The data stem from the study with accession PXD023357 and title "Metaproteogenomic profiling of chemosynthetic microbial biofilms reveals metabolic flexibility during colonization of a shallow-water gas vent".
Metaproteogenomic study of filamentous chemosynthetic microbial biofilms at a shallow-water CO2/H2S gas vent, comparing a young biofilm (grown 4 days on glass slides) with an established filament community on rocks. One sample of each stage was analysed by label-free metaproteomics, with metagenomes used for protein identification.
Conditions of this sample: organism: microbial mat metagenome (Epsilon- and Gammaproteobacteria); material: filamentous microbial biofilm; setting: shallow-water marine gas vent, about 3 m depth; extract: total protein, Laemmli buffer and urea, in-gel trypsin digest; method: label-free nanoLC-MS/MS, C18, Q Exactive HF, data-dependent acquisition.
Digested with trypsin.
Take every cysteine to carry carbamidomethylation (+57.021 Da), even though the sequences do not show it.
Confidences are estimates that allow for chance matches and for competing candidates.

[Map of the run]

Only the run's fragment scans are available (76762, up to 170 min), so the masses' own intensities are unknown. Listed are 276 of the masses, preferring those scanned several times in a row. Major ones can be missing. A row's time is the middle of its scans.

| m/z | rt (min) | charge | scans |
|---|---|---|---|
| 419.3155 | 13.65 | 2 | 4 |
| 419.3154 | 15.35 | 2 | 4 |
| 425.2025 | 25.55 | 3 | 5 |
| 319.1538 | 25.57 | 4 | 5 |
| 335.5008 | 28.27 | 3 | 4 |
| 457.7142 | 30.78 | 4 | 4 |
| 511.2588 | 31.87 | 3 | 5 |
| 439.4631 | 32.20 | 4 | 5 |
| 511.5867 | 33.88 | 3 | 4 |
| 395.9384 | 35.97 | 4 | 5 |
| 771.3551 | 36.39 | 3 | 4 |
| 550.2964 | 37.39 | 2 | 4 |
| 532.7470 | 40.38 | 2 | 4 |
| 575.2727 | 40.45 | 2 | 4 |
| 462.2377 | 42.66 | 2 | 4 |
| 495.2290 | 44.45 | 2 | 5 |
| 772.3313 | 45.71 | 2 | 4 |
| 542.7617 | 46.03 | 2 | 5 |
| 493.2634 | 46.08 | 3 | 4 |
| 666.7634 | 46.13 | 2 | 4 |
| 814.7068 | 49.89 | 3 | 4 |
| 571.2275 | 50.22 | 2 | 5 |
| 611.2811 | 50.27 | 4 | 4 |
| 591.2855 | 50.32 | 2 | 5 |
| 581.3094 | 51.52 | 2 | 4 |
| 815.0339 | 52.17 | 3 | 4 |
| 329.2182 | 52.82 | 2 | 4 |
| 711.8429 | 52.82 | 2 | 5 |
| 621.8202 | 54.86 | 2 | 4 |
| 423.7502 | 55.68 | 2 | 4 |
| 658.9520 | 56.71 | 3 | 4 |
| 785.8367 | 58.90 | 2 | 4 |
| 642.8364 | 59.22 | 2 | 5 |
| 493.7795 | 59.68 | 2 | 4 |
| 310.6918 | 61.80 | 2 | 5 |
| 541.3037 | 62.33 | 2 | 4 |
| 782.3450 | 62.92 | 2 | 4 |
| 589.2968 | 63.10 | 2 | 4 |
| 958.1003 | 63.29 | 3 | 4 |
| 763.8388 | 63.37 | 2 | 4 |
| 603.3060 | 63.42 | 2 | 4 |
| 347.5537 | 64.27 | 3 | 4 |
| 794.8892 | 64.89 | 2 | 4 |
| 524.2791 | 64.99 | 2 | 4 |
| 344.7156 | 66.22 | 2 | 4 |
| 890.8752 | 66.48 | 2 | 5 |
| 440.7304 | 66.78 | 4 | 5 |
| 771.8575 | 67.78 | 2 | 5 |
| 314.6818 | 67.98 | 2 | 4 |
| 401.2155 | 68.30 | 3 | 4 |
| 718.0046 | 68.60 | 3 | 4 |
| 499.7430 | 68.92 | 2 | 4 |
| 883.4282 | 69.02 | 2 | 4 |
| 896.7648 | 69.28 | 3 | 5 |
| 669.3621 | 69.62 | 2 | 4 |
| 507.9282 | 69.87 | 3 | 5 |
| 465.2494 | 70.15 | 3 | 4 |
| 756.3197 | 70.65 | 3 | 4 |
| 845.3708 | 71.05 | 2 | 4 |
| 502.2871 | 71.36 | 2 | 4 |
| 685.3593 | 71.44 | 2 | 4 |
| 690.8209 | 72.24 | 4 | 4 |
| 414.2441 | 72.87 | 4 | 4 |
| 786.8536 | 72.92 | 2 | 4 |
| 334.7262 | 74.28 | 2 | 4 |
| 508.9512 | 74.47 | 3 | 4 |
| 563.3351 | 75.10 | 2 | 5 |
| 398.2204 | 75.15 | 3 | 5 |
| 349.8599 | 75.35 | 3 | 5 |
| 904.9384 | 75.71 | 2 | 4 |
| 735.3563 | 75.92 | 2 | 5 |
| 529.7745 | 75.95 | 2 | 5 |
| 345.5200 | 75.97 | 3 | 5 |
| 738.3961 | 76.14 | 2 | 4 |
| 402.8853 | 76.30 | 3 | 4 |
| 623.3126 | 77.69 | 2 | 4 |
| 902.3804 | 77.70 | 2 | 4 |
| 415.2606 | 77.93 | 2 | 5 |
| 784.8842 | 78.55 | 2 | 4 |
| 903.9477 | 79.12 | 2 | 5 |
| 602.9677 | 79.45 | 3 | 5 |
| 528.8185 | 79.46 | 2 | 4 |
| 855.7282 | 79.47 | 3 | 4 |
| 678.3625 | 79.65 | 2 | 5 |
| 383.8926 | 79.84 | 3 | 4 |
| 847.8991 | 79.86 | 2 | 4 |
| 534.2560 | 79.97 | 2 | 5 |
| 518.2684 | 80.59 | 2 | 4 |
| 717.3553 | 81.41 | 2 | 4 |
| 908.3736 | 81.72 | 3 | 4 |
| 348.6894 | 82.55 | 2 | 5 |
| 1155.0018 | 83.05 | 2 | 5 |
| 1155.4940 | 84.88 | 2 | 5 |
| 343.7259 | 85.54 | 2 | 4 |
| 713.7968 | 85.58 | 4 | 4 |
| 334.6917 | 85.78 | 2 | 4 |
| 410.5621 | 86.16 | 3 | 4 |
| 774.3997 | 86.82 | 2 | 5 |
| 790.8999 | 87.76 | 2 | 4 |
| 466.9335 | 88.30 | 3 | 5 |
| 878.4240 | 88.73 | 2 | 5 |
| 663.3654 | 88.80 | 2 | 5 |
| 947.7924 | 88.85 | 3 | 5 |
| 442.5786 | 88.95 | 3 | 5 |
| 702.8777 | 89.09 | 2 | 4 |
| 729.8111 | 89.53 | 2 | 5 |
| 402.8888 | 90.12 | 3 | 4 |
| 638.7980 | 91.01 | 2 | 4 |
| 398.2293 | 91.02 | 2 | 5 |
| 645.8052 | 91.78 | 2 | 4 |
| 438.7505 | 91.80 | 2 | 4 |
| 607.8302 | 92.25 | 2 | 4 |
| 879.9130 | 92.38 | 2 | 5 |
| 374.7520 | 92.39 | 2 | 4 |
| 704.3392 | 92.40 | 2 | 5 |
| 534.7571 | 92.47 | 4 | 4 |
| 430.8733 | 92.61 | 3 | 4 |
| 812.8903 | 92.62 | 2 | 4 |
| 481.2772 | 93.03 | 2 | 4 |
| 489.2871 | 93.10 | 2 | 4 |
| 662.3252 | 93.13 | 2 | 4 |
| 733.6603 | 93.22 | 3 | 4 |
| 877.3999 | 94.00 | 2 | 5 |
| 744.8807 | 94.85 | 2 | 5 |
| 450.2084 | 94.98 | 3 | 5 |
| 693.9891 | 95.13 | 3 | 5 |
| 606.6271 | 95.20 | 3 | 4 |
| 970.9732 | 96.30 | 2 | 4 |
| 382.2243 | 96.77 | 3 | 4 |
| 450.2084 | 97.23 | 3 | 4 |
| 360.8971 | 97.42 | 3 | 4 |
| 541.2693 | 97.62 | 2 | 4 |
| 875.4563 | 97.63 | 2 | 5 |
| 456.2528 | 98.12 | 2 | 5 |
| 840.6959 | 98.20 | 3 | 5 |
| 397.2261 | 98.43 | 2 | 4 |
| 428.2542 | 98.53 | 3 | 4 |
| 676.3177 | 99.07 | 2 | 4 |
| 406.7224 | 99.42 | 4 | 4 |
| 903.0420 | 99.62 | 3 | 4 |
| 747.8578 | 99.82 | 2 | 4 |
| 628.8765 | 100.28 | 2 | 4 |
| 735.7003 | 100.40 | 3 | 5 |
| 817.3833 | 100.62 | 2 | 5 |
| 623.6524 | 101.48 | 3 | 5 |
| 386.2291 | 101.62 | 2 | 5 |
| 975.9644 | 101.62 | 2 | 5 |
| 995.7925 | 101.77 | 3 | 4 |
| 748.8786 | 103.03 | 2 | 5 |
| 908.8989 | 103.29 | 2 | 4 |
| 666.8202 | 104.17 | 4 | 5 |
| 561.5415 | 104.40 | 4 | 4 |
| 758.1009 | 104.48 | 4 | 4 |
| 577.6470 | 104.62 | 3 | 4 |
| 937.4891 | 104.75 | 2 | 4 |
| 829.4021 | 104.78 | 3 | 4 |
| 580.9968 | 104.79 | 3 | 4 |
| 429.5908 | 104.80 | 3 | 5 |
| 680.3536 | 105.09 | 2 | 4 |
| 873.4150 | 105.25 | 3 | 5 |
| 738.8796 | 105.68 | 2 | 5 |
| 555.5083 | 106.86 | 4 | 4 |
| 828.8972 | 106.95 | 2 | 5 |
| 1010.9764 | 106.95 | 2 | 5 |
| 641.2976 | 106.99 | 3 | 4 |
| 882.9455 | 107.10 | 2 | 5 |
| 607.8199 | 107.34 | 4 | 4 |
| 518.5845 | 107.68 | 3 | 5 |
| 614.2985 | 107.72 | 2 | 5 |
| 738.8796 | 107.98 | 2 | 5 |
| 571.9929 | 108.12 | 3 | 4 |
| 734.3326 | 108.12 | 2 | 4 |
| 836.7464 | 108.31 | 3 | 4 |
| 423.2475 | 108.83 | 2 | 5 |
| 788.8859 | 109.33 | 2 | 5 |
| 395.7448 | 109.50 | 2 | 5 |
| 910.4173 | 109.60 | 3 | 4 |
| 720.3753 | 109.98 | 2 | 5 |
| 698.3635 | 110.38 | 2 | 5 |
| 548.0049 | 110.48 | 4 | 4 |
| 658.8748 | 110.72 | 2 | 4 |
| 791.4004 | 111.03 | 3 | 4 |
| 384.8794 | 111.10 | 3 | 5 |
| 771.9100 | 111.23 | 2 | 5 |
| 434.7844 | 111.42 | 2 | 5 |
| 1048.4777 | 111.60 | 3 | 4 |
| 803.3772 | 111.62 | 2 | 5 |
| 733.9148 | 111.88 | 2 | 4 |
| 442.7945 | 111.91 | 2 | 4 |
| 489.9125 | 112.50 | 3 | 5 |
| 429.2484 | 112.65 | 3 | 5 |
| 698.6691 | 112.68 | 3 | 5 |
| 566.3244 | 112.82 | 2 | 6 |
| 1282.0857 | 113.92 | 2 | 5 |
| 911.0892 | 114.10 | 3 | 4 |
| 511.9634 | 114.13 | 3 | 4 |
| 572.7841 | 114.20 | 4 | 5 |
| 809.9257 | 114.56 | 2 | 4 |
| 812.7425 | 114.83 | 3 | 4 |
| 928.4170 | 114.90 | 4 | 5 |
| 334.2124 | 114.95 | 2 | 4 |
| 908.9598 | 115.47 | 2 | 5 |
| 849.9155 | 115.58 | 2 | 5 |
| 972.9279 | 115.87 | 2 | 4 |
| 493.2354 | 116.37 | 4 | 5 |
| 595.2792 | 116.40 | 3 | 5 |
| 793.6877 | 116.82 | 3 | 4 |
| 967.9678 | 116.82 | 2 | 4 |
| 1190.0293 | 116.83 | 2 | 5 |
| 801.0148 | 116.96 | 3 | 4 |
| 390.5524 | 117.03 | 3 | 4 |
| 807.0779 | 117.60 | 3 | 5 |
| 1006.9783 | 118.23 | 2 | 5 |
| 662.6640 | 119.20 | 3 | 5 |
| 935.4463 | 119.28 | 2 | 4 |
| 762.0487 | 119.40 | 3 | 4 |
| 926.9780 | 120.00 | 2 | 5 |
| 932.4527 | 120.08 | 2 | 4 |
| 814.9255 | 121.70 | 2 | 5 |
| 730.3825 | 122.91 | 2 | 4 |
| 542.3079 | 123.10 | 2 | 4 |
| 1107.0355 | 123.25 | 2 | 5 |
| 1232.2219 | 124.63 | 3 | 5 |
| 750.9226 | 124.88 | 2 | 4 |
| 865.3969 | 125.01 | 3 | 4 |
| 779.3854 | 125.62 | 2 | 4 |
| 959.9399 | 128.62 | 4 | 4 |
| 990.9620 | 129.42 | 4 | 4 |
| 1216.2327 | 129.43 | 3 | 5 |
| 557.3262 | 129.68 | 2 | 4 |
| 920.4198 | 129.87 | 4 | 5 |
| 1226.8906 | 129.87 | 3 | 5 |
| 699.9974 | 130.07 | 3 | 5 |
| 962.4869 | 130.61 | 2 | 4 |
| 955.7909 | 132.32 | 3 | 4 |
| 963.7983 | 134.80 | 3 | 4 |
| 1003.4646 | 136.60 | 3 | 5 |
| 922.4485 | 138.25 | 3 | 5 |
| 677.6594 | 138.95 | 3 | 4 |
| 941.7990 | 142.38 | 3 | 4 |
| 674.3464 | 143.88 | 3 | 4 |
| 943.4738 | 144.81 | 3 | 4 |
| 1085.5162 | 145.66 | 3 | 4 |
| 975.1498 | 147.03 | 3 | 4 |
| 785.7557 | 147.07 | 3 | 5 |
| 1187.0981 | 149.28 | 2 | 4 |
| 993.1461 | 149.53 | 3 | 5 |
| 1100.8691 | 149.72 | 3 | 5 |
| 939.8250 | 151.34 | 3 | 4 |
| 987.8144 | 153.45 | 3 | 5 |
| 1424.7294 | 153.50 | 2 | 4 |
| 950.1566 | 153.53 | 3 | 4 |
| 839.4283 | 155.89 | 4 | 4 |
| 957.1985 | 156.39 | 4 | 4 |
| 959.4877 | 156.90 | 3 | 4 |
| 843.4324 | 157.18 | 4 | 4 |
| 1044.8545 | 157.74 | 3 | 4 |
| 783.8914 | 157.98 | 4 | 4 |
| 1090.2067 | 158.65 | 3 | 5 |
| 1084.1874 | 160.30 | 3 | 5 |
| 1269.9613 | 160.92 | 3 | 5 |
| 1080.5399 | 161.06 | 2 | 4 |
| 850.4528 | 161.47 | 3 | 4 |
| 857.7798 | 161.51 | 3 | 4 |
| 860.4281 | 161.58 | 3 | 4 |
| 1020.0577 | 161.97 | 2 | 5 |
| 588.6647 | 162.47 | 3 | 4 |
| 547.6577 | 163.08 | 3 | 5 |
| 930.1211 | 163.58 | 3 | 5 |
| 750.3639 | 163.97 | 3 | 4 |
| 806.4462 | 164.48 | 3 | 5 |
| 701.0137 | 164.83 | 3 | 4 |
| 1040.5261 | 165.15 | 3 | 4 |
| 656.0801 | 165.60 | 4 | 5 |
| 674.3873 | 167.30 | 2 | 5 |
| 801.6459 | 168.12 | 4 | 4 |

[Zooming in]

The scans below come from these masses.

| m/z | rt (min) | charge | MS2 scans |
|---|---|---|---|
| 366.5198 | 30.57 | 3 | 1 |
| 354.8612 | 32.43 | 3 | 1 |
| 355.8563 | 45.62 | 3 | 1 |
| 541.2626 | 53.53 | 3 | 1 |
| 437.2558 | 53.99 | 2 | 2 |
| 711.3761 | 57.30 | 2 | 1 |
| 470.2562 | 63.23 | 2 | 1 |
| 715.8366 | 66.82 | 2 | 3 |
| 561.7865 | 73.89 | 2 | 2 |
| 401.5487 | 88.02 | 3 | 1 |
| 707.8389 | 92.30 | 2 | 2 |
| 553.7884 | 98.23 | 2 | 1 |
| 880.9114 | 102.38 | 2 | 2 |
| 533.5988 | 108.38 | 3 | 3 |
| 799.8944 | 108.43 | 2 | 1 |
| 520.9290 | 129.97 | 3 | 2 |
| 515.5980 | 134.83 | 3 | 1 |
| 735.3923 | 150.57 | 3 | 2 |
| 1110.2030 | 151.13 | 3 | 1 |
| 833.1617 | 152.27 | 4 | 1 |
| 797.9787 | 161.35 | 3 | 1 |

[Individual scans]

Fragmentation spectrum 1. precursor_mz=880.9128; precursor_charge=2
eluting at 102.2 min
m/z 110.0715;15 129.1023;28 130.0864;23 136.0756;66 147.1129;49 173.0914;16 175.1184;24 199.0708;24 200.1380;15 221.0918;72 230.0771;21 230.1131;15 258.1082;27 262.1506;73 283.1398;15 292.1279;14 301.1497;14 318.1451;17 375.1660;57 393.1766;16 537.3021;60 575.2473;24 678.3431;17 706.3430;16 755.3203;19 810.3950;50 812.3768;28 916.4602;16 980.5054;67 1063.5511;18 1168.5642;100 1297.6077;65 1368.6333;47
What each peak is: [(147.11, "y1 +K"), (537.30, "y4 +YNI"), (810.40, "y7 +SAD"), (980.51, "y9 +VA"), (1168.56, "y11 +GM"), (1297.61, "y12 +E"), (1368.63, "y13 +A"), (221.09, "b2 +YG"), (292.13, "b3 +A"), (393.18, "b4 +T"), (129.10, "y1-H2O"), (130.09, "y1-NH3"), (706.34, "y6-NH3"), (375.17, "b4-H2O"), (575.25, "b6-H2O"), (173.09, "internal AT"), (230.11, "internal GAT"), (258.11, "internal AEG"), (301.15, "internal GATA"), (136.08, "Imm-Y")]
Best match: YGATAEGMVASADYNIK
Assignment confidence: 0.99

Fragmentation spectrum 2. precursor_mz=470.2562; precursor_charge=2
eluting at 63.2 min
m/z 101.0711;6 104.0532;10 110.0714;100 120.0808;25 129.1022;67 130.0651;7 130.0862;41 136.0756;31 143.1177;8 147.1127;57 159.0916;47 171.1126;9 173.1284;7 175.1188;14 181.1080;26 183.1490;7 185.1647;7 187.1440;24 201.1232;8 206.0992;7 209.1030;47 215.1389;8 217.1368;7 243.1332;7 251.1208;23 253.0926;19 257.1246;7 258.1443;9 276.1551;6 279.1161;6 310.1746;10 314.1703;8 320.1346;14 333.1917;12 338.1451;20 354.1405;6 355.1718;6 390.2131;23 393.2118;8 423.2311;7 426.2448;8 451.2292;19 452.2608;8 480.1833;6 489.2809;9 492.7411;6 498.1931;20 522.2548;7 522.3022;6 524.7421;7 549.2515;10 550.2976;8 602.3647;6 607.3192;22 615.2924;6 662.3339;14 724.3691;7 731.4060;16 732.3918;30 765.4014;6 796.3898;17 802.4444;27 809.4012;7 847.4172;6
What each peak is: [(147.11, "y1 +K"), (333.19, "y2 +W"), (390.21, "y3 +G"), (489.28, "y4 +V"), (602.36, "y5 +L"), (731.41, "y6 +E"), (802.44, "y7 +A"), (209.10, "b2 +HA"), (338.15, "b3 +E"), (451.23, "b4 +L"), (550.30, "b5 +V"), (607.32, "b6 +G"), (129.10, "y1-H2O"), (130.09, "y1-NH3"), (393.21, "y7-NH3++"), (320.13, "b3-H2O"), (181.11, "a2"), (423.23, "a4"), (522.30, "a5"), (215.14, "internal EL-CO"), (243.13, "internal EL"), (314.17, "internal AEL"), (110.07, "Imm-H"), (159.09, "Imm-W")]
Best match: HAELVGWK
Assignment confidence: 0.99

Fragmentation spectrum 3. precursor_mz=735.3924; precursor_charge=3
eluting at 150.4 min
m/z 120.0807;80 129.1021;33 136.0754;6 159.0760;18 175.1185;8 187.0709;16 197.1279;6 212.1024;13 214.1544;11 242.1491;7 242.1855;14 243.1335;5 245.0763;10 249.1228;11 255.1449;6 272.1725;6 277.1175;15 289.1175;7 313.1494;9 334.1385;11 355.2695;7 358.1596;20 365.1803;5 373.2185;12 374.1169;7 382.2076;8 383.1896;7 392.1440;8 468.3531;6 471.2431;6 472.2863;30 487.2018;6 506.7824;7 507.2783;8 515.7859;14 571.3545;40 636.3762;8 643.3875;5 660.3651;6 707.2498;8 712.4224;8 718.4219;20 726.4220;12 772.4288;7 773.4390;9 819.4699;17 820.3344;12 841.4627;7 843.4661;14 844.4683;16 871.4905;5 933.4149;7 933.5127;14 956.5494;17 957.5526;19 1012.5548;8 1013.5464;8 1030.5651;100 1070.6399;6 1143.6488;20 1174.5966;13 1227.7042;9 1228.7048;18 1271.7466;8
What each peak is: [(175.12, "y1 +R"), (272.17, "y2 +P"), (373.22, "y3 +T"), (472.29, "y4 +V"), (571.35, "y5 +V"), (718.42, "y6 +F"), (819.47, "y7 +T"), (933.51, "y8 +N"), (1030.57, "y9 +P"), (515.79, "y9++"), (1143.65, "y10 +I"), (1271.75, "y11 +K"), (636.38, "y11++"), (871.49, "y15++"), (187.07, "b2 +DA"), (334.14, "b3 +F"), (707.25, "b6 +EDE"), (820.33, "b7 +L"), (933.41, "b8 +L"), (1174.60, "b10 +KI"), (255.14, "y2-NH3"), (1012.55, "y9-H2O"), (1013.55, "y9-NH3"), (506.78, "y9-H2O++"), (507.28, "y9-NH3++"), (159.08, "a2"), (212.10, "internal PN"), (242.19, "internal LK"), (243.13, "internal EL"), (245.08, "internal ED"), (249.12, "internal TF"), (277.12, "internal FE"), (313.15, "internal PNT"), (355.27, "internal LLK"), (358.16, "internal DEL"), (374.12, "internal EDE"), (392.14, "internal FED"), (468.35, "internal LLKI"), (471.24, "internal DELL"), (487.20, "internal EDEL"), (120.08, "Imm-F")]
Best match: DAFEDELLKIPNTFVVTPR
Assignment confidence: 0.99

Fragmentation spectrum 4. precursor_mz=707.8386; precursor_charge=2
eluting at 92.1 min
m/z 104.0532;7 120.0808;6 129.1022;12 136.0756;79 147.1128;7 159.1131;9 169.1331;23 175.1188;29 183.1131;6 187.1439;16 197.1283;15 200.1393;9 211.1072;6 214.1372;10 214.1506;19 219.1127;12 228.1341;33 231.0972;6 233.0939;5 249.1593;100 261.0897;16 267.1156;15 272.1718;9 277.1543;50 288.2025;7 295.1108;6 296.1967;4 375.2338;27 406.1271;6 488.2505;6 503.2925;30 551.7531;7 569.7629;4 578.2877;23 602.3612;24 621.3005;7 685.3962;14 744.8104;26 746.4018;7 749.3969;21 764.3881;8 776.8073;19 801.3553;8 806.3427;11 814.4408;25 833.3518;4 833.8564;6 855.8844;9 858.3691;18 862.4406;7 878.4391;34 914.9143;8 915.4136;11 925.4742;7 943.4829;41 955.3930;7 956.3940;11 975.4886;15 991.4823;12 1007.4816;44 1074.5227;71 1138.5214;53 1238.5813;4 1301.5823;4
What each peak is: -
Best match: no peptide assigned

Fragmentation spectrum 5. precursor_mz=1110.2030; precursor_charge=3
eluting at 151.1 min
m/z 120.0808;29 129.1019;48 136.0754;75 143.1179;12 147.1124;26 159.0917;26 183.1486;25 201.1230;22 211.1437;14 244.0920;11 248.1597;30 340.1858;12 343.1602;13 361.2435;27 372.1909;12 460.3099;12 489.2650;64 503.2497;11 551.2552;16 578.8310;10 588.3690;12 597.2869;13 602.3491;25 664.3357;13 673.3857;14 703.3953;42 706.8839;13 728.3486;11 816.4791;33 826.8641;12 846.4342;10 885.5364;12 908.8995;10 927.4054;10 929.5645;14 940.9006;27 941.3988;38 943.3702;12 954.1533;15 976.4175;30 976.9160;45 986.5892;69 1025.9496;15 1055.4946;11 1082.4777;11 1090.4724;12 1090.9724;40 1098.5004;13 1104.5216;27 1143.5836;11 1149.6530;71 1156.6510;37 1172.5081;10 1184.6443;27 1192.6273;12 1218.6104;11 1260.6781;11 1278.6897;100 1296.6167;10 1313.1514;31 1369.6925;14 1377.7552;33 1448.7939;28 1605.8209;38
What each peak is: [(147.11, "y1 +K"), (248.16, "y2 +T"), (361.24, "y3 +L"), (460.31, "y4 +V"), (588.37, "y5 +Q"), (703.40, "y6 +D"), (816.48, "y7 +I"), (929.56, "y8 +L"), (986.59, "y9 +G"), (1149.65, "y10 +Y"), (1278.69, "y11 +E"), (1377.76, "y12 +V"), (1448.79, "y13 +A"), (597.29, "b5"), (1098.50, "b9"), (940.90, "b16++"), (976.42, "b17++ +A"), (1025.95, "b18++ +V"), (1090.47, "b19++ +E"), (129.10, "y1-H2O"), (1260.68, "y11-H2O"), (1104.52, "precursor-NH3+++"), (244.09, "internal DQ"), (343.16, "internal DQV"), (120.08, "Imm-F"), (136.08, "Imm-Y"), (941.40, "b16++ M+1"), (976.92, "b17++ M+1")]
Best match: [Gln->pyro-Glu]-QLEKDTERDNFM[Oxidation]SSAEAVEYGLIDQVLTK
Assignment confidence: 0.99

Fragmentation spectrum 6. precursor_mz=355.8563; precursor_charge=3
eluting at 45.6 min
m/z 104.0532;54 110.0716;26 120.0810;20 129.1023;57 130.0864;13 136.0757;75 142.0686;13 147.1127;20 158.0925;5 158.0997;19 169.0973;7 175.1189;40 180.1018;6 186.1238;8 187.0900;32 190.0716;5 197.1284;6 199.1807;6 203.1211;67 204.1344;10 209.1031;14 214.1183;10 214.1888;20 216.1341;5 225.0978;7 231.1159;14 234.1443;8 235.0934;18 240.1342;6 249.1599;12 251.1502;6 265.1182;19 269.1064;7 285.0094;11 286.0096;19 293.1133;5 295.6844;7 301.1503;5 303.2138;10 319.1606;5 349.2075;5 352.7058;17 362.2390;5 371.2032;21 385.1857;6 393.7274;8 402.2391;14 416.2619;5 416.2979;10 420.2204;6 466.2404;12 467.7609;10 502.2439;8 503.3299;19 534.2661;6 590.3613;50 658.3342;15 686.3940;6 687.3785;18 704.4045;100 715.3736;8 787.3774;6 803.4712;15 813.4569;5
What each peak is: [(175.12, "y1 +R"), (303.21, "y2 +K"), (416.30, "y3 +I"), (503.33, "y4 +S"), (590.36, "y5 +S"), (295.68, "y5++"), (704.40, "y6 +N"), (352.71, "y6++"), (803.47, "y7 +V"), (402.24, "y7++"), (467.76, "y8++ +M"), (158.09, "y1-NH3"), (686.39, "y6-H2O"), (687.38, "y6-NH3"), (393.73, "y7-NH3++"), (235.09, "a2"), (301.15, "internal VNS"), (104.05, "Imm-M")]
Best match: MMVNSSIKR
Assignment confidence: 0.99

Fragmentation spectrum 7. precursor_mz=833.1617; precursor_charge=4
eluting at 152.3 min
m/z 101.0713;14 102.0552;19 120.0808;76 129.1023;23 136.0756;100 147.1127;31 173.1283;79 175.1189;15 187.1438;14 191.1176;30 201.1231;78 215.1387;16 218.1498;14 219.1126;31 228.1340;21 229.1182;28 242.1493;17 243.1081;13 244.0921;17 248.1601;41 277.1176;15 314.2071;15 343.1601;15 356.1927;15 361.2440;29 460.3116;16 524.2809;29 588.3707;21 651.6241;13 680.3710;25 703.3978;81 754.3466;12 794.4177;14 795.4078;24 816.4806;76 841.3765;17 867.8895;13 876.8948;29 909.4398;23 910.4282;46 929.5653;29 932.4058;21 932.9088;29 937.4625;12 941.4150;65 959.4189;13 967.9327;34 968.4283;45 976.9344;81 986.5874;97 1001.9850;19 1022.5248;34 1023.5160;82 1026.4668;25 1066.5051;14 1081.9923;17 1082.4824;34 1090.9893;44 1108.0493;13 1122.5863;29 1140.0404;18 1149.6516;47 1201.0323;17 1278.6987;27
Relative to scan 5, this peptide measures about 1.03 Da heavier. Shared peaks include that scan's y4, y5, y6, y7, y8, y9, y10 and y11. Shifted by that mass, divided by the ion's charge: scan 5's b16++ to 941.42, b17++ to 976.93, b18++ to 1026.47, b19++ to 1090.99.
What each peak is: [(147.11, "y1 +K"), (248.16, "y2 +T"), (361.24, "y3 +L"), (460.31, "y4 +V"), (588.37, "y5 +Q"), (703.40, "y6 +D"), (816.48, "y7 +I"), (929.57, "y8 +L"), (986.59, "y9 +G"), (1149.65, "y10 +Y"), (1278.70, "y11 +E"), (1108.05, "y20++"), (242.15, "b2 +QL"), (754.35, "b12++"), (841.38, "b14++ +SS"), (876.89, "b15++ +A"), (941.42, "b16++ +E"), (976.93, "b17++ +A"), (651.62, "b17+++"), (1026.47, "b18++ +V"), (1090.99, "b19++ +E"), (1201.03, "b21++ +YG"), (129.10, "y1-H2O"), (867.89, "b15-H2O++"), (932.41, "b16-H2O++"), (932.91, "b16-NH3++"), (967.93, "b17-H2O++"), (968.43, "b17-NH3++"), (1081.99, "b19-H2O++"), (1082.48, "b19-NH3++"), (101.07, "a1"), (187.14, "internal LT-CO"), (201.12, "internal VE-CO"), (215.14, "internal LT"), (228.13, "internal QV"), (229.12, "internal VE"), (244.09, "internal DQ"), (314.21, "internal VLT"), (343.16, "internal DQV"), (102.06, "Imm-E"), (120.08, "Imm-F"), (136.08, "Imm-Y")]
Best match: QLEKDTERDNFMSSAEAVEYGLIDQVLTK
Assignment confidence: 0.99

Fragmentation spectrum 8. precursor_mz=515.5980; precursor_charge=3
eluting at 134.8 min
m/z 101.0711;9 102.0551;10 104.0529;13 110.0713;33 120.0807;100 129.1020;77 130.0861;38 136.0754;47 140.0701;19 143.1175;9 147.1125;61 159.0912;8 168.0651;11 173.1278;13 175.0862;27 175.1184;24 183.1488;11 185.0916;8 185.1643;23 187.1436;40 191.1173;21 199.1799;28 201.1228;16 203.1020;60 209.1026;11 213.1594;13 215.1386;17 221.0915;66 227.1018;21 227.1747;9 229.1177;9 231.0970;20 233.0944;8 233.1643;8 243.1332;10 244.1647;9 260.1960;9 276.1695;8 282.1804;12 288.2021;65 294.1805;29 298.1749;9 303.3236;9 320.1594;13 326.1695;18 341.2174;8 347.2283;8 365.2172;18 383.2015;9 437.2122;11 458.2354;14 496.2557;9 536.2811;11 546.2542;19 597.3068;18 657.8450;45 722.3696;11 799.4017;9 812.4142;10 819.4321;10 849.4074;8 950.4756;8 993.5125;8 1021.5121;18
What each peak is: [(147.11, "y1 +K"), (294.18, "y2 +F"), (365.22, "y3 +A"), (496.26, "y4 +M"), (597.31, "y5 +T"), (657.85, "y11++"), (722.37, "y12++ +E"), (231.10, "b2 +TE"), (849.41, "b7"), (129.10, "y1-H2O"), (130.09, "y1-NH3"), (276.17, "y2-H2O"), (203.10, "a2"), (102.06, "Imm-E"), (104.05, "Imm-M"), (120.08, "Imm-F")]
Best match: TETVRDFVTMAFK
Assignment confidence: 0.99

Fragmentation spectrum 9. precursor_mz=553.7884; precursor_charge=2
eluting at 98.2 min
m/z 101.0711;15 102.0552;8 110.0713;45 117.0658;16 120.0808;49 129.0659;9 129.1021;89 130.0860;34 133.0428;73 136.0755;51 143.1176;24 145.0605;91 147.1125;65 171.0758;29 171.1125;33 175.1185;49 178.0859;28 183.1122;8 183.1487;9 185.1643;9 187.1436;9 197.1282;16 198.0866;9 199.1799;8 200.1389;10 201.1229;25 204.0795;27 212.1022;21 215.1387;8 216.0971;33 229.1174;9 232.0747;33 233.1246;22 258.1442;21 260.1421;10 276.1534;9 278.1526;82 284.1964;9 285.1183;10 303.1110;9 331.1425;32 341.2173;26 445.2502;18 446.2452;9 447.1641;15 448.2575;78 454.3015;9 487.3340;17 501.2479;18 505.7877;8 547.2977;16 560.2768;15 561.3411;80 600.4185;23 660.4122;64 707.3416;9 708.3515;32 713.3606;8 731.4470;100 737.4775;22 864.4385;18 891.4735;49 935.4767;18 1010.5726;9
What each peak is: [(147.11, "y1 +K"), (278.15, "y2 +M"), (448.26, "y4 +GI"), (561.34, "y5 +L"), (660.41, "y6 +V"), (731.45, "y7 +A"), (891.47, "y8 +C"), (446.25, "y8++"), (145.06, "b2 +SG"), (216.10, "b3 +A"), (447.16, "b5 +CA"), (129.10, "y1-H2O"), (130.09, "y1-NH3"), (260.14, "y2-H2O"), (198.09, "b3-H2O"), (117.07, "a2"), (101.07, "internal GA-CO"), (129.07, "internal GA"), (143.12, "internal AV-CO"), (171.11, "internal AV"), (204.08, "internal AC-CO"), (232.07, "internal AC"), (284.20, "internal AVL"), (303.11, "internal ACA"), (331.14, "internal CAV"), (341.22, "internal AVLG"), (133.04, "Imm-C(cam)")]
Best match: SGACAVLGIMK
Assignment confidence: 0.99

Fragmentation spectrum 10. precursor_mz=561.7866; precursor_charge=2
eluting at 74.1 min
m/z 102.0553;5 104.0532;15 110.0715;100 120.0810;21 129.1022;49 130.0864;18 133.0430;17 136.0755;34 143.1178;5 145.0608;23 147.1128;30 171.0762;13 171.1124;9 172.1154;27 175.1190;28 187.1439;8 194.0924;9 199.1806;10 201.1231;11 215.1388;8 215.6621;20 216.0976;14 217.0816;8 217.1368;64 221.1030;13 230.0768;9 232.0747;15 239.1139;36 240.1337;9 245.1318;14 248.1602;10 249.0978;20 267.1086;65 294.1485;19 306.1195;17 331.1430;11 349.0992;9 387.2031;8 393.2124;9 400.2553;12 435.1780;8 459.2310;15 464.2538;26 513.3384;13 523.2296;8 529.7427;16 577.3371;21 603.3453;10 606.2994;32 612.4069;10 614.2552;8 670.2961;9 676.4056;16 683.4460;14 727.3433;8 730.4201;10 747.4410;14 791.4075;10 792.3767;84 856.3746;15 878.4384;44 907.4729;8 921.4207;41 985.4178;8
Against scan 9, the neutral mass is about 16.00 Da heavier. Recurring here: scan 9's b2, b3 and y1. Shifted by that mass: scan 9's y2 to 294.15, y4 to 464.25, y5 to 577.34, y6 to 676.41, y7 to 747.44.
What each peak is: [(147.11, "y1 +K"), (294.15, "y2 +M[Oxidation]"), (464.25, "y4 +GI"), (577.34, "y5 +L"), (676.41, "y6 +V"), (747.44, "y7 +A"), (907.47, "y8 +C"), (145.06, "b2 +SG"), (216.10, "b3 +A"), (129.10, "y1-H2O"), (130.09, "y1-NH3"), (400.26, "y4-CH4SO"), (513.34, "y5-CH4SO"), (612.41, "y6-CH4SO"), (683.45, "y7-CH4SO"), (730.42, "y7-NH3"), (104.05, "Imm-M"), (133.04, "Imm-C(cam)")]
Best match: SGACAVLGIM[Oxidation]K
Assignment confidence: 0.99

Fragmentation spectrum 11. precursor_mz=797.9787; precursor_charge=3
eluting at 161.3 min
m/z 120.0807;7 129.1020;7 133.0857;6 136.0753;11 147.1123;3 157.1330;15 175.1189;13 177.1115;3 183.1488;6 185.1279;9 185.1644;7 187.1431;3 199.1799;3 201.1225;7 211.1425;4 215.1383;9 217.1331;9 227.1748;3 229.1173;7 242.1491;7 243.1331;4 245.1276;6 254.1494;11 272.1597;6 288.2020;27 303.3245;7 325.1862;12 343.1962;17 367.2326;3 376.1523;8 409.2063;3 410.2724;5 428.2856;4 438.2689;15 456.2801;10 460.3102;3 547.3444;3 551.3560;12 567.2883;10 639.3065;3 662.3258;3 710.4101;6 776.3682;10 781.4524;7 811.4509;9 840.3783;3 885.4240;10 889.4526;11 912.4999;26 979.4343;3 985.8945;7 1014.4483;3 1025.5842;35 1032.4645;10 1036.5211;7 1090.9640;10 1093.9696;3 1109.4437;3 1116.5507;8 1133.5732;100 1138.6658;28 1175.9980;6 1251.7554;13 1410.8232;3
What each peak is: -
Best match: no confident match

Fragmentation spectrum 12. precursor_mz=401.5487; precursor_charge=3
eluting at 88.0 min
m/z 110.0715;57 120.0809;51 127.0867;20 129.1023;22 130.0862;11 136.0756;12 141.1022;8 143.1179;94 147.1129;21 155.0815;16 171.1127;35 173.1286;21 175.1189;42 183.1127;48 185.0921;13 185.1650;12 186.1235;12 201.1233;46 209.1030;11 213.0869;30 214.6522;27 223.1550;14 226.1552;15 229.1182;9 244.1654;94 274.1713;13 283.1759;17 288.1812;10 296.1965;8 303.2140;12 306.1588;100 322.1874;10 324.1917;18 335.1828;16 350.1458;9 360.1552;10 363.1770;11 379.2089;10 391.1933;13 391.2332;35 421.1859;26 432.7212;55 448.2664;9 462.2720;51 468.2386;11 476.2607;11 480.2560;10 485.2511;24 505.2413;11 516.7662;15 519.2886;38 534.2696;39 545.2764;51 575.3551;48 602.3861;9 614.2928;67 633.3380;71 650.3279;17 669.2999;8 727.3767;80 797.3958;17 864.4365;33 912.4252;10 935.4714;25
What each peak is: [(175.12, "y1 +R"), (322.19, "y2 +F"), (485.25, "y3 +Y"), (614.29, "y4 +E"), (727.38, "y5 +I"), (864.44, "y6 +H"), (432.72, "y6++"), (935.47, "y7 +A"), (468.24, "y7++"), (516.77, "y8++ +P"), (545.28, "y9++ +G"), (171.11, "b2 +IG"), (476.26, "b5 +PAH"), (143.12, "a2"), (448.27, "a5"), (363.18, "internal GPAH"), (110.07, "Imm-H"), (120.08, "Imm-F"), (136.08, "Imm-Y")]
Best match: IGPAHIEYFR
Assignment confidence: 0.99

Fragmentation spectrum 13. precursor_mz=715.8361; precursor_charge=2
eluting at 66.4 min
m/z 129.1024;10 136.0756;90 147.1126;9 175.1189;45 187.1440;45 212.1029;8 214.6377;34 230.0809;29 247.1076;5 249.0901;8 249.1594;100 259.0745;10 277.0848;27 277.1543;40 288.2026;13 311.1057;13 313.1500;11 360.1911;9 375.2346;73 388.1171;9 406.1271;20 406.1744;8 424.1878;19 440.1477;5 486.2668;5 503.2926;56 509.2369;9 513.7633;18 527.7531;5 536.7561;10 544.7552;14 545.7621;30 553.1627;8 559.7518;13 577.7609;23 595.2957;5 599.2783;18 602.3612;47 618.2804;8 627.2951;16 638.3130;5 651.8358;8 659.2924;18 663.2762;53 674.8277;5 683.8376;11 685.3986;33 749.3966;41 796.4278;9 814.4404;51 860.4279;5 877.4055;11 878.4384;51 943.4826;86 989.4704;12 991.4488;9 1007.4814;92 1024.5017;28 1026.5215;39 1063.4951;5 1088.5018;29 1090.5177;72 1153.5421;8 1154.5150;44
What each peak is: -
Best match: no reliable match

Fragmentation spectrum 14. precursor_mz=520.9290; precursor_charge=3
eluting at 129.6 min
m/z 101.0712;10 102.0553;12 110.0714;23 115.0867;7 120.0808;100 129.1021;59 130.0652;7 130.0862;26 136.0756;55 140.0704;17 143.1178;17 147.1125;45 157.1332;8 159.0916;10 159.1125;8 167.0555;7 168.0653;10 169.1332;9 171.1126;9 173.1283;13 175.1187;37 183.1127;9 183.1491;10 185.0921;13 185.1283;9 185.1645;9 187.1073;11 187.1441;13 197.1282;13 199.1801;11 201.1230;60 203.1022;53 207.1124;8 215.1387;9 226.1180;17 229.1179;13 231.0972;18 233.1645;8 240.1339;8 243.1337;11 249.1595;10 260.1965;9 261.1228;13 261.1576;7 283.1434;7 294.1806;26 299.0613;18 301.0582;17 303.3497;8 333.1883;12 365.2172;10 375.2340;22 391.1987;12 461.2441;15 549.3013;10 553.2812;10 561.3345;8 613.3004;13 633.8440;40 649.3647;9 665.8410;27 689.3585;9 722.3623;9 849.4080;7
Relative to scan 8, this peptide measures about 15.99 Da heavier. The peaks in common include that scan's b2, b7, y1, y2 and y3. Moved by the same mass, divided by the ion's charge: scan 8's y5 to 613.30, y11++ to 665.84.
What each peak is: [(147.11, "y1 +K"), (294.18, "y2 +F"), (365.22, "y3 +A"), (183.11, "y3++"), (613.30, "y5 +TM[Oxidation]"), (665.84, "y11++"), (231.10, "b2 +TE"), (849.41, "b7"), (129.10, "y1-H2O"), (130.09, "y1-NH3"), (549.30, "y5-CH4SO"), (633.84, "y11-CH4SO++"), (203.10, "a2"), (102.06, "Imm-E"), (120.08, "Imm-F")]
Best match: TETVRDFVTM[Oxidation]AFK
Assignment confidence: 0.99

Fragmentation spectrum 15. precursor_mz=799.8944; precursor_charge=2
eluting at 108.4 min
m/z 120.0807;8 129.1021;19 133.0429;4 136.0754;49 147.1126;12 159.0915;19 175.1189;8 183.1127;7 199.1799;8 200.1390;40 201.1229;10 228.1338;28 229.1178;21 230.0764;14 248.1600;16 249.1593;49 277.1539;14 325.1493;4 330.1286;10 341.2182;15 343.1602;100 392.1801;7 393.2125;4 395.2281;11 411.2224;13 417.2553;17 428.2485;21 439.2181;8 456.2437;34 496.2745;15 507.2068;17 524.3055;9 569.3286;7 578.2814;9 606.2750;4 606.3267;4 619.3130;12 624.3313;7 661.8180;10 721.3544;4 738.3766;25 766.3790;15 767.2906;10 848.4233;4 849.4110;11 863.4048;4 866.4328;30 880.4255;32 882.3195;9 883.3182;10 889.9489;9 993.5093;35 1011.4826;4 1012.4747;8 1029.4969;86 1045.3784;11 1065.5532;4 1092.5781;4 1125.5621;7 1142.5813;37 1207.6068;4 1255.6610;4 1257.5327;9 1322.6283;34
What each peak is: [(147.11, "y1 +K"), (417.26, "y3 +NR"), (619.31, "y5 +SD"), (766.38, "y6 +F"), (880.43, "y7 +N"), (993.51, "y8 +L"), (1092.58, "y9 +V"), (1207.61, "y10 +D"), (1322.63, "y11 +D"), (661.82, "y11++"), (277.15, "b2 +YI"), (392.18, "b3 +D"), (507.21, "b4 +D"), (606.28, "b5 +V"), (129.10, "y1-H2O"), (863.40, "y7-NH3"), (249.16, "a2"), (578.28, "a5"), (330.13, "internal DDV"), (120.08, "Imm-F"), (136.08, "Imm-Y")]
Best match: YIDDVLNFSDNRK
Assignment confidence: 0.99

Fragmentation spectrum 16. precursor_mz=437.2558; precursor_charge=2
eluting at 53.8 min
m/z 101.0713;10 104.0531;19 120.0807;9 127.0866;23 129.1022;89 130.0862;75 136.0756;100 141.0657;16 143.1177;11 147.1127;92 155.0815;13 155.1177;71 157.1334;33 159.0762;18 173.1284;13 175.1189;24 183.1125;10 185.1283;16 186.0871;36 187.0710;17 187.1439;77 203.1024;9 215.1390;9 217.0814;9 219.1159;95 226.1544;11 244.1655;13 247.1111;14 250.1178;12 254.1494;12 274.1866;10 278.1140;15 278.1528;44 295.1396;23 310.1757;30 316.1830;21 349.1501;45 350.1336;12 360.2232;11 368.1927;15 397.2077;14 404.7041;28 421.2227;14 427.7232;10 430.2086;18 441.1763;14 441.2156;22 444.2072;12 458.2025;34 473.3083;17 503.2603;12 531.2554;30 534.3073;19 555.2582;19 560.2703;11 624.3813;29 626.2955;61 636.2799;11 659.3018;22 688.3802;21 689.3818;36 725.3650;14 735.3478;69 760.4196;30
What each peak is: [(147.11, "y1 +K"), (360.22, "y3 +NV"), (473.31, "y4 +L"), (689.38, "y6 +SE"), (760.42, "y7 +A"), (185.13, "b2 +IA"), (129.10, "y1-H2O"), (130.09, "y1-NH3"), (254.15, "b3-H2O"), (157.13, "a2"), (244.17, "a3")]
Best match: IASELNVK
Assignment confidence: 0.80

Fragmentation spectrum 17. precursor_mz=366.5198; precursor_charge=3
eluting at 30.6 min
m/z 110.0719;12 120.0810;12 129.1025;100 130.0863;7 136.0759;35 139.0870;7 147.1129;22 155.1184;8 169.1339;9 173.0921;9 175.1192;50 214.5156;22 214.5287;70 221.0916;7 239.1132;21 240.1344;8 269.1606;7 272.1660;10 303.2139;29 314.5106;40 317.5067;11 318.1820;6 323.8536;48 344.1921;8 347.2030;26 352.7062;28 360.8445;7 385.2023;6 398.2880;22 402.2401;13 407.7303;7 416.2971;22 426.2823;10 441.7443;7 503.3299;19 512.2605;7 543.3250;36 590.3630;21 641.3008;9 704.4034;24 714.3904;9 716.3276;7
Relative to scan 6, this peptide measures about 31.99 Da heavier. The peaks in common include scan 6's y1, y2, y3, y4, y5, y6, y6++ and y7++.
What each peak is: [(175.12, "y1 +R"), (303.21, "y2 +K"), (416.30, "y3 +I"), (503.33, "y4 +S"), (590.36, "y5 +S"), (704.40, "y6 +N"), (352.71, "y6++"), (402.24, "y7++ +V"), (317.51, "y8+++ +M[Oxidation]"), (398.29, "y3-H2O"), (344.19, "y6-NH3++"), (360.84, "precursor-NH3+++")]
Best match: M[Oxidation]M[Oxidation]VNSSIKR
Assignment confidence: 0.99

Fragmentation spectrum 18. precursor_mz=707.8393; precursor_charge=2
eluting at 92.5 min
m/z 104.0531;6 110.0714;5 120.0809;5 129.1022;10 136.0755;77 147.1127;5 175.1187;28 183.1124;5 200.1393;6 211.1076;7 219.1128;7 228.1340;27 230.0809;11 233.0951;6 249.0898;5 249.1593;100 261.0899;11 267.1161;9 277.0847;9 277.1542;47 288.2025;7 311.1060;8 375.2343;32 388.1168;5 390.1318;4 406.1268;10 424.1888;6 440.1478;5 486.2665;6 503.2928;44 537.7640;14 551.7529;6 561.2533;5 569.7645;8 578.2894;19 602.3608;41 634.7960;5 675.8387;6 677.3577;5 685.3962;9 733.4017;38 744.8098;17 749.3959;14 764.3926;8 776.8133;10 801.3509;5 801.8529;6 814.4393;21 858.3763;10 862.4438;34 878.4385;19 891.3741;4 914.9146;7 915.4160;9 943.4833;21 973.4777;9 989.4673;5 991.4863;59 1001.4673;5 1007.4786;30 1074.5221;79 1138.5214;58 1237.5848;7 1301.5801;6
What each peak is: -
Best match: none found

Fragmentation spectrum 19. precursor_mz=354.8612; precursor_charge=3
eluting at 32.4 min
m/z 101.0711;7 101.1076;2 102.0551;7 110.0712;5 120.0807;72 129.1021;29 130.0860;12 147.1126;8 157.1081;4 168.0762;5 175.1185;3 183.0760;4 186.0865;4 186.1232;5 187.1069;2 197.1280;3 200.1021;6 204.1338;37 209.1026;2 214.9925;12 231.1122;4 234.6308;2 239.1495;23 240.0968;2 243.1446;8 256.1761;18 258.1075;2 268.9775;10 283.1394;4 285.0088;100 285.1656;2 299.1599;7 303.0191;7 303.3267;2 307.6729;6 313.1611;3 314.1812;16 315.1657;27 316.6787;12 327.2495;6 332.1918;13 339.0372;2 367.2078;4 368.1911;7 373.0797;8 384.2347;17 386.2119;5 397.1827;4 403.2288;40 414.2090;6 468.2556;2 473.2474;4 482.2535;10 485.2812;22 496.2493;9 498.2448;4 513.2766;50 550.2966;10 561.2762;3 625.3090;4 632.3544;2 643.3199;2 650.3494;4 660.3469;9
What each peak is: [(147.11, "y1 +K"), (204.13, "y2 +G"), (332.19, "y3 +Q"), (403.23, "y4 +A"), (550.30, "y5 +F"), (482.25, "y8++ +RQE"), (256.18, "b2 +VR"), (384.23, "b3 +Q"), (513.28, "b4 +E"), (660.35, "b5 +F"), (129.10, "y1-H2O"), (130.09, "y1-NH3"), (186.12, "y2-H2O"), (187.11, "y2-NH3"), (314.18, "y3-H2O"), (315.17, "y3-NH3"), (473.25, "y8-H2O++"), (239.15, "b2-NH3"), (120.08, "b2-NH3++"), (367.21, "b3-NH3"), (496.25, "b4-NH3"), (643.32, "b5-NH3"), (485.28, "a4"), (632.35, "a5"), (186.09, "internal QG"), (200.10, "internal AQ"), (240.10, "internal QE-H2O"), (258.11, "internal QE"), (285.17, "internal RQ"), (414.21, "internal RQE"), (561.28, "internal RQEF"), (101.07, "Imm-Q"), (101.11, "Imm-K"), (102.06, "Imm-E")]
Best match: VRQEFAQGK
Assignment confidence: 0.99

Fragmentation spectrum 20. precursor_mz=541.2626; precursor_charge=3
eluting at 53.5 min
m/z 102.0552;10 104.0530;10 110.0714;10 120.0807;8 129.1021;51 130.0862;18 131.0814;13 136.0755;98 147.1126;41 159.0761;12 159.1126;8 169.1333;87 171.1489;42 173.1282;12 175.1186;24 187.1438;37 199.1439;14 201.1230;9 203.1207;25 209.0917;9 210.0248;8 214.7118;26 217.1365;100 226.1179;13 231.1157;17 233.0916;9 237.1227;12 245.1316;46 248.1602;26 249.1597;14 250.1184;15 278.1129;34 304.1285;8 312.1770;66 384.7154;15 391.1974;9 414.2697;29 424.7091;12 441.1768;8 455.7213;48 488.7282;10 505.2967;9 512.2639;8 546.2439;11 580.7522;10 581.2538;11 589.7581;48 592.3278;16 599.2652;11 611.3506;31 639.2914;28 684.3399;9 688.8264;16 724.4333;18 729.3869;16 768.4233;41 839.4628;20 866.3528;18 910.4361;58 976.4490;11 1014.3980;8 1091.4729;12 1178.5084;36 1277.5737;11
What each peak is: [(147.11, "y1 +K"), (248.16, "y2 +T"), (505.30, "y5 +GTV"), (592.33, "y6 +S"), (729.39, "y7 +H"), (976.45, "y9 +SC"), (488.73, "y9++"), (1091.47, "y10 +D"), (546.24, "y10++"), (1178.51, "y11 +S"), (589.76, "y11++"), (1277.57, "y12 +V"), (639.29, "y12++"), (688.83, "y13++ +V"), (245.13, "b2 +IM"), (129.10, "y1-H2O"), (130.09, "y1-NH3"), (580.75, "y11-H2O++"), (217.14, "a2"), (104.05, "Imm-M"), (110.07, "Imm-H"), (581.25, "y11-H2O++ M+1")]
Best match: IMVVSDSCHSGTVTK selected as M+1
Assignment confidence: 0.99

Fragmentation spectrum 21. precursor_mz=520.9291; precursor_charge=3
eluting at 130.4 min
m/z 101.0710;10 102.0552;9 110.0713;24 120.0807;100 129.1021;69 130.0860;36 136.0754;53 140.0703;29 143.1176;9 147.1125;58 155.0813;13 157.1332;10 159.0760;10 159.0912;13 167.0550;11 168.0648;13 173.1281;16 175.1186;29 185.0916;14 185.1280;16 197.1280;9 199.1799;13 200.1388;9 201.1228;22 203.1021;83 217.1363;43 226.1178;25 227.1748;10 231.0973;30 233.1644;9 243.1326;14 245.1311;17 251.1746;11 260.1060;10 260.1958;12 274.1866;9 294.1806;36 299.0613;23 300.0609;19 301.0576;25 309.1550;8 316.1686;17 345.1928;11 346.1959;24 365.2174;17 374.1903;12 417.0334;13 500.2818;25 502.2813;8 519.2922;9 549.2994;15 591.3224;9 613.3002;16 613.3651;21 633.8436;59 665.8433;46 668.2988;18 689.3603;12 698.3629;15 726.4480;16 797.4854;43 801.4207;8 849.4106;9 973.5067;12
The same precursor as scan 14. Recurring here: that scan's b2, b7, y1, y2, y3, y5 and y11++.
What each peak is: [(147.11, "y1 +K"), (294.18, "y2 +F"), (365.22, "y3 +A"), (613.30, "y5 +TM[Oxidation]"), (665.84, "y11++"), (231.10, "b2 +TE"), (849.41, "b7"), (129.10, "y1-H2O"), (130.09, "y1-NH3"), (549.30, "y5-CH4SO"), (633.84, "y11-CH4SO++"), (203.10, "a2"), (102.06, "Imm-E"), (120.08, "Imm-F")]
Best match: TETVRDFVTM[Oxidation]AFK
Assignment confidence: 0.99
Further peaks fit a co-eluting peptide: MLALPLEVR, charge 2, m/z 521.31; its peaks: y1 175.12, b2 245.13, y2 274.19, b3 316.17, y5 613.37, y6 726.45, y7 797.49

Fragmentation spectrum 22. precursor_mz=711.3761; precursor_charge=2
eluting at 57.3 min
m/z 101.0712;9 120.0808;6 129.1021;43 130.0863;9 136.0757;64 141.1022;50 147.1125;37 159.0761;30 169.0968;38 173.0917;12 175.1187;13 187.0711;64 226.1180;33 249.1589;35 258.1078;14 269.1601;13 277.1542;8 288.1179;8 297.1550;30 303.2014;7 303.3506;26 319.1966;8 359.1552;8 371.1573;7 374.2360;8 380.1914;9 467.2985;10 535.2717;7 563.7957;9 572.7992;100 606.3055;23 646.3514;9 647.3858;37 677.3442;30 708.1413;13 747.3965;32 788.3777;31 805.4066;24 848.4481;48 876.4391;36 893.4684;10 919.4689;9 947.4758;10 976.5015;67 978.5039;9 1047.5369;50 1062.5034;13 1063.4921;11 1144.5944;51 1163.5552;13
What each peak is: -
Best match: unknown

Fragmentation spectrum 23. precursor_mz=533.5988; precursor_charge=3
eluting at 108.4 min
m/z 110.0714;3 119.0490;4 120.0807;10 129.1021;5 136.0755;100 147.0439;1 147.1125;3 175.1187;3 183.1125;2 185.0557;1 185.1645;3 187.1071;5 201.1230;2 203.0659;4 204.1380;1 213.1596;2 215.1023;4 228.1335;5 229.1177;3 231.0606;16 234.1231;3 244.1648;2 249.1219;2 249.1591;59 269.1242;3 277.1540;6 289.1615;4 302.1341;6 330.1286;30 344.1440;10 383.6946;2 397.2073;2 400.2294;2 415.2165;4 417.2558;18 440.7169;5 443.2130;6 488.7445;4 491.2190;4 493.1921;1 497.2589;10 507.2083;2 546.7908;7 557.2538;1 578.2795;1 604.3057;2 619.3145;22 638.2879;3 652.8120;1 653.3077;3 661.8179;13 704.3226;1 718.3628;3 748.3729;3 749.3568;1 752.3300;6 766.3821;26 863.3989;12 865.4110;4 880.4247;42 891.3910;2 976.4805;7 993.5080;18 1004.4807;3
The same neutral mass as scan 15, at another charge and at about the same time. Shared peaks include that scan's b4, y1, y3, y5, y6, y7, y8 and y11++.
What each peak is: [(147.11, "y1 +K"), (417.26, "y3 +NR"), (619.31, "y5 +SD"), (766.38, "y6 +F"), (383.69, "y6++"), (880.42, "y7 +N"), (440.72, "y7++"), (993.51, "y8 +L"), (497.26, "y8++"), (546.79, "y9++ +V"), (604.31, "y10++ +D"), (661.82, "y11++ +D"), (718.36, "y12++ +I"), (277.15, "b2 +YI"), (507.21, "b4 +DD"), (129.10, "y1-H2O"), (400.23, "y3-NH3"), (748.37, "y6-H2O"), (749.36, "y6-NH3"), (863.40, "y7-NH3"), (976.48, "y8-NH3"), (488.74, "y8-NH3++"), (652.81, "y11-H2O++"), (653.31, "y11-NH3++"), (249.16, "a2"), (185.06, "internal SD-H2O"), (185.16, "internal VL-CO"), (187.11, "internal DV-CO"), (201.12, "internal ID-CO"), (203.07, "internal SD"), (213.16, "internal VL"), (215.10, "internal DV"), (228.13, "internal LN"), (229.12, "internal ID"), (231.06, "internal DD"), (330.13, "internal DDV"), (344.14, "internal IDD"), (443.21, "internal IDDV"), (120.08, "Imm-F"), (136.08, "Imm-Y")]
Best match: YIDDVLNFSDNRK
Assignment confidence: 0.99

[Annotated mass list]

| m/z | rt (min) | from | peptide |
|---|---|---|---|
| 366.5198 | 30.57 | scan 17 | M[Oxidation]M[Oxidation]VNSSIKR |
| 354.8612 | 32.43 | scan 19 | VRQEFAQGK |
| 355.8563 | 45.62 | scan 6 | MMVNSSIKR |
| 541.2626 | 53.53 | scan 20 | IMVVSDSCHSGTVTK selected as M+1 |
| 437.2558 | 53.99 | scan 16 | IASELNVK (uncertain) |
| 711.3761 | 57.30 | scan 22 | not assigned |
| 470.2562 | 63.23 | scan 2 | HAELVGWK |
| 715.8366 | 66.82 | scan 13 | not assigned |
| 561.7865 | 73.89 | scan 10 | SGACAVLGIM[Oxidation]K |
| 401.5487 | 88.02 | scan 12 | IGPAHIEYFR |
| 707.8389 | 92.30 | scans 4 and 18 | not assigned |
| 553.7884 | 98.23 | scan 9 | SGACAVLGIMK |
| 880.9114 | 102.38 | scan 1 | YGATAEGMVASADYNIK |
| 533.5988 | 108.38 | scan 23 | YIDDVLNFSDNRK |
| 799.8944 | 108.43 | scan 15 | YIDDVLNFSDNRK |
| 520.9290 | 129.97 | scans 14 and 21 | TETVRDFVTM[Oxidation]AFK |
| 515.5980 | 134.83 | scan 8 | TETVRDFVTMAFK |
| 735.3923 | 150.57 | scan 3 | DAFEDELLKIPNTFVVTPR |
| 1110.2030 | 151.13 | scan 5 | [Gln->pyro-Glu]-QLEKDTERDNFM[Oxidation]SSAEAVEYGLIDQVLTK |
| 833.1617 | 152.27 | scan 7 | QLEKDTERDNFMSSAEAVEYGLIDQVLTK |
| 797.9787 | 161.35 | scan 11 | not assigned |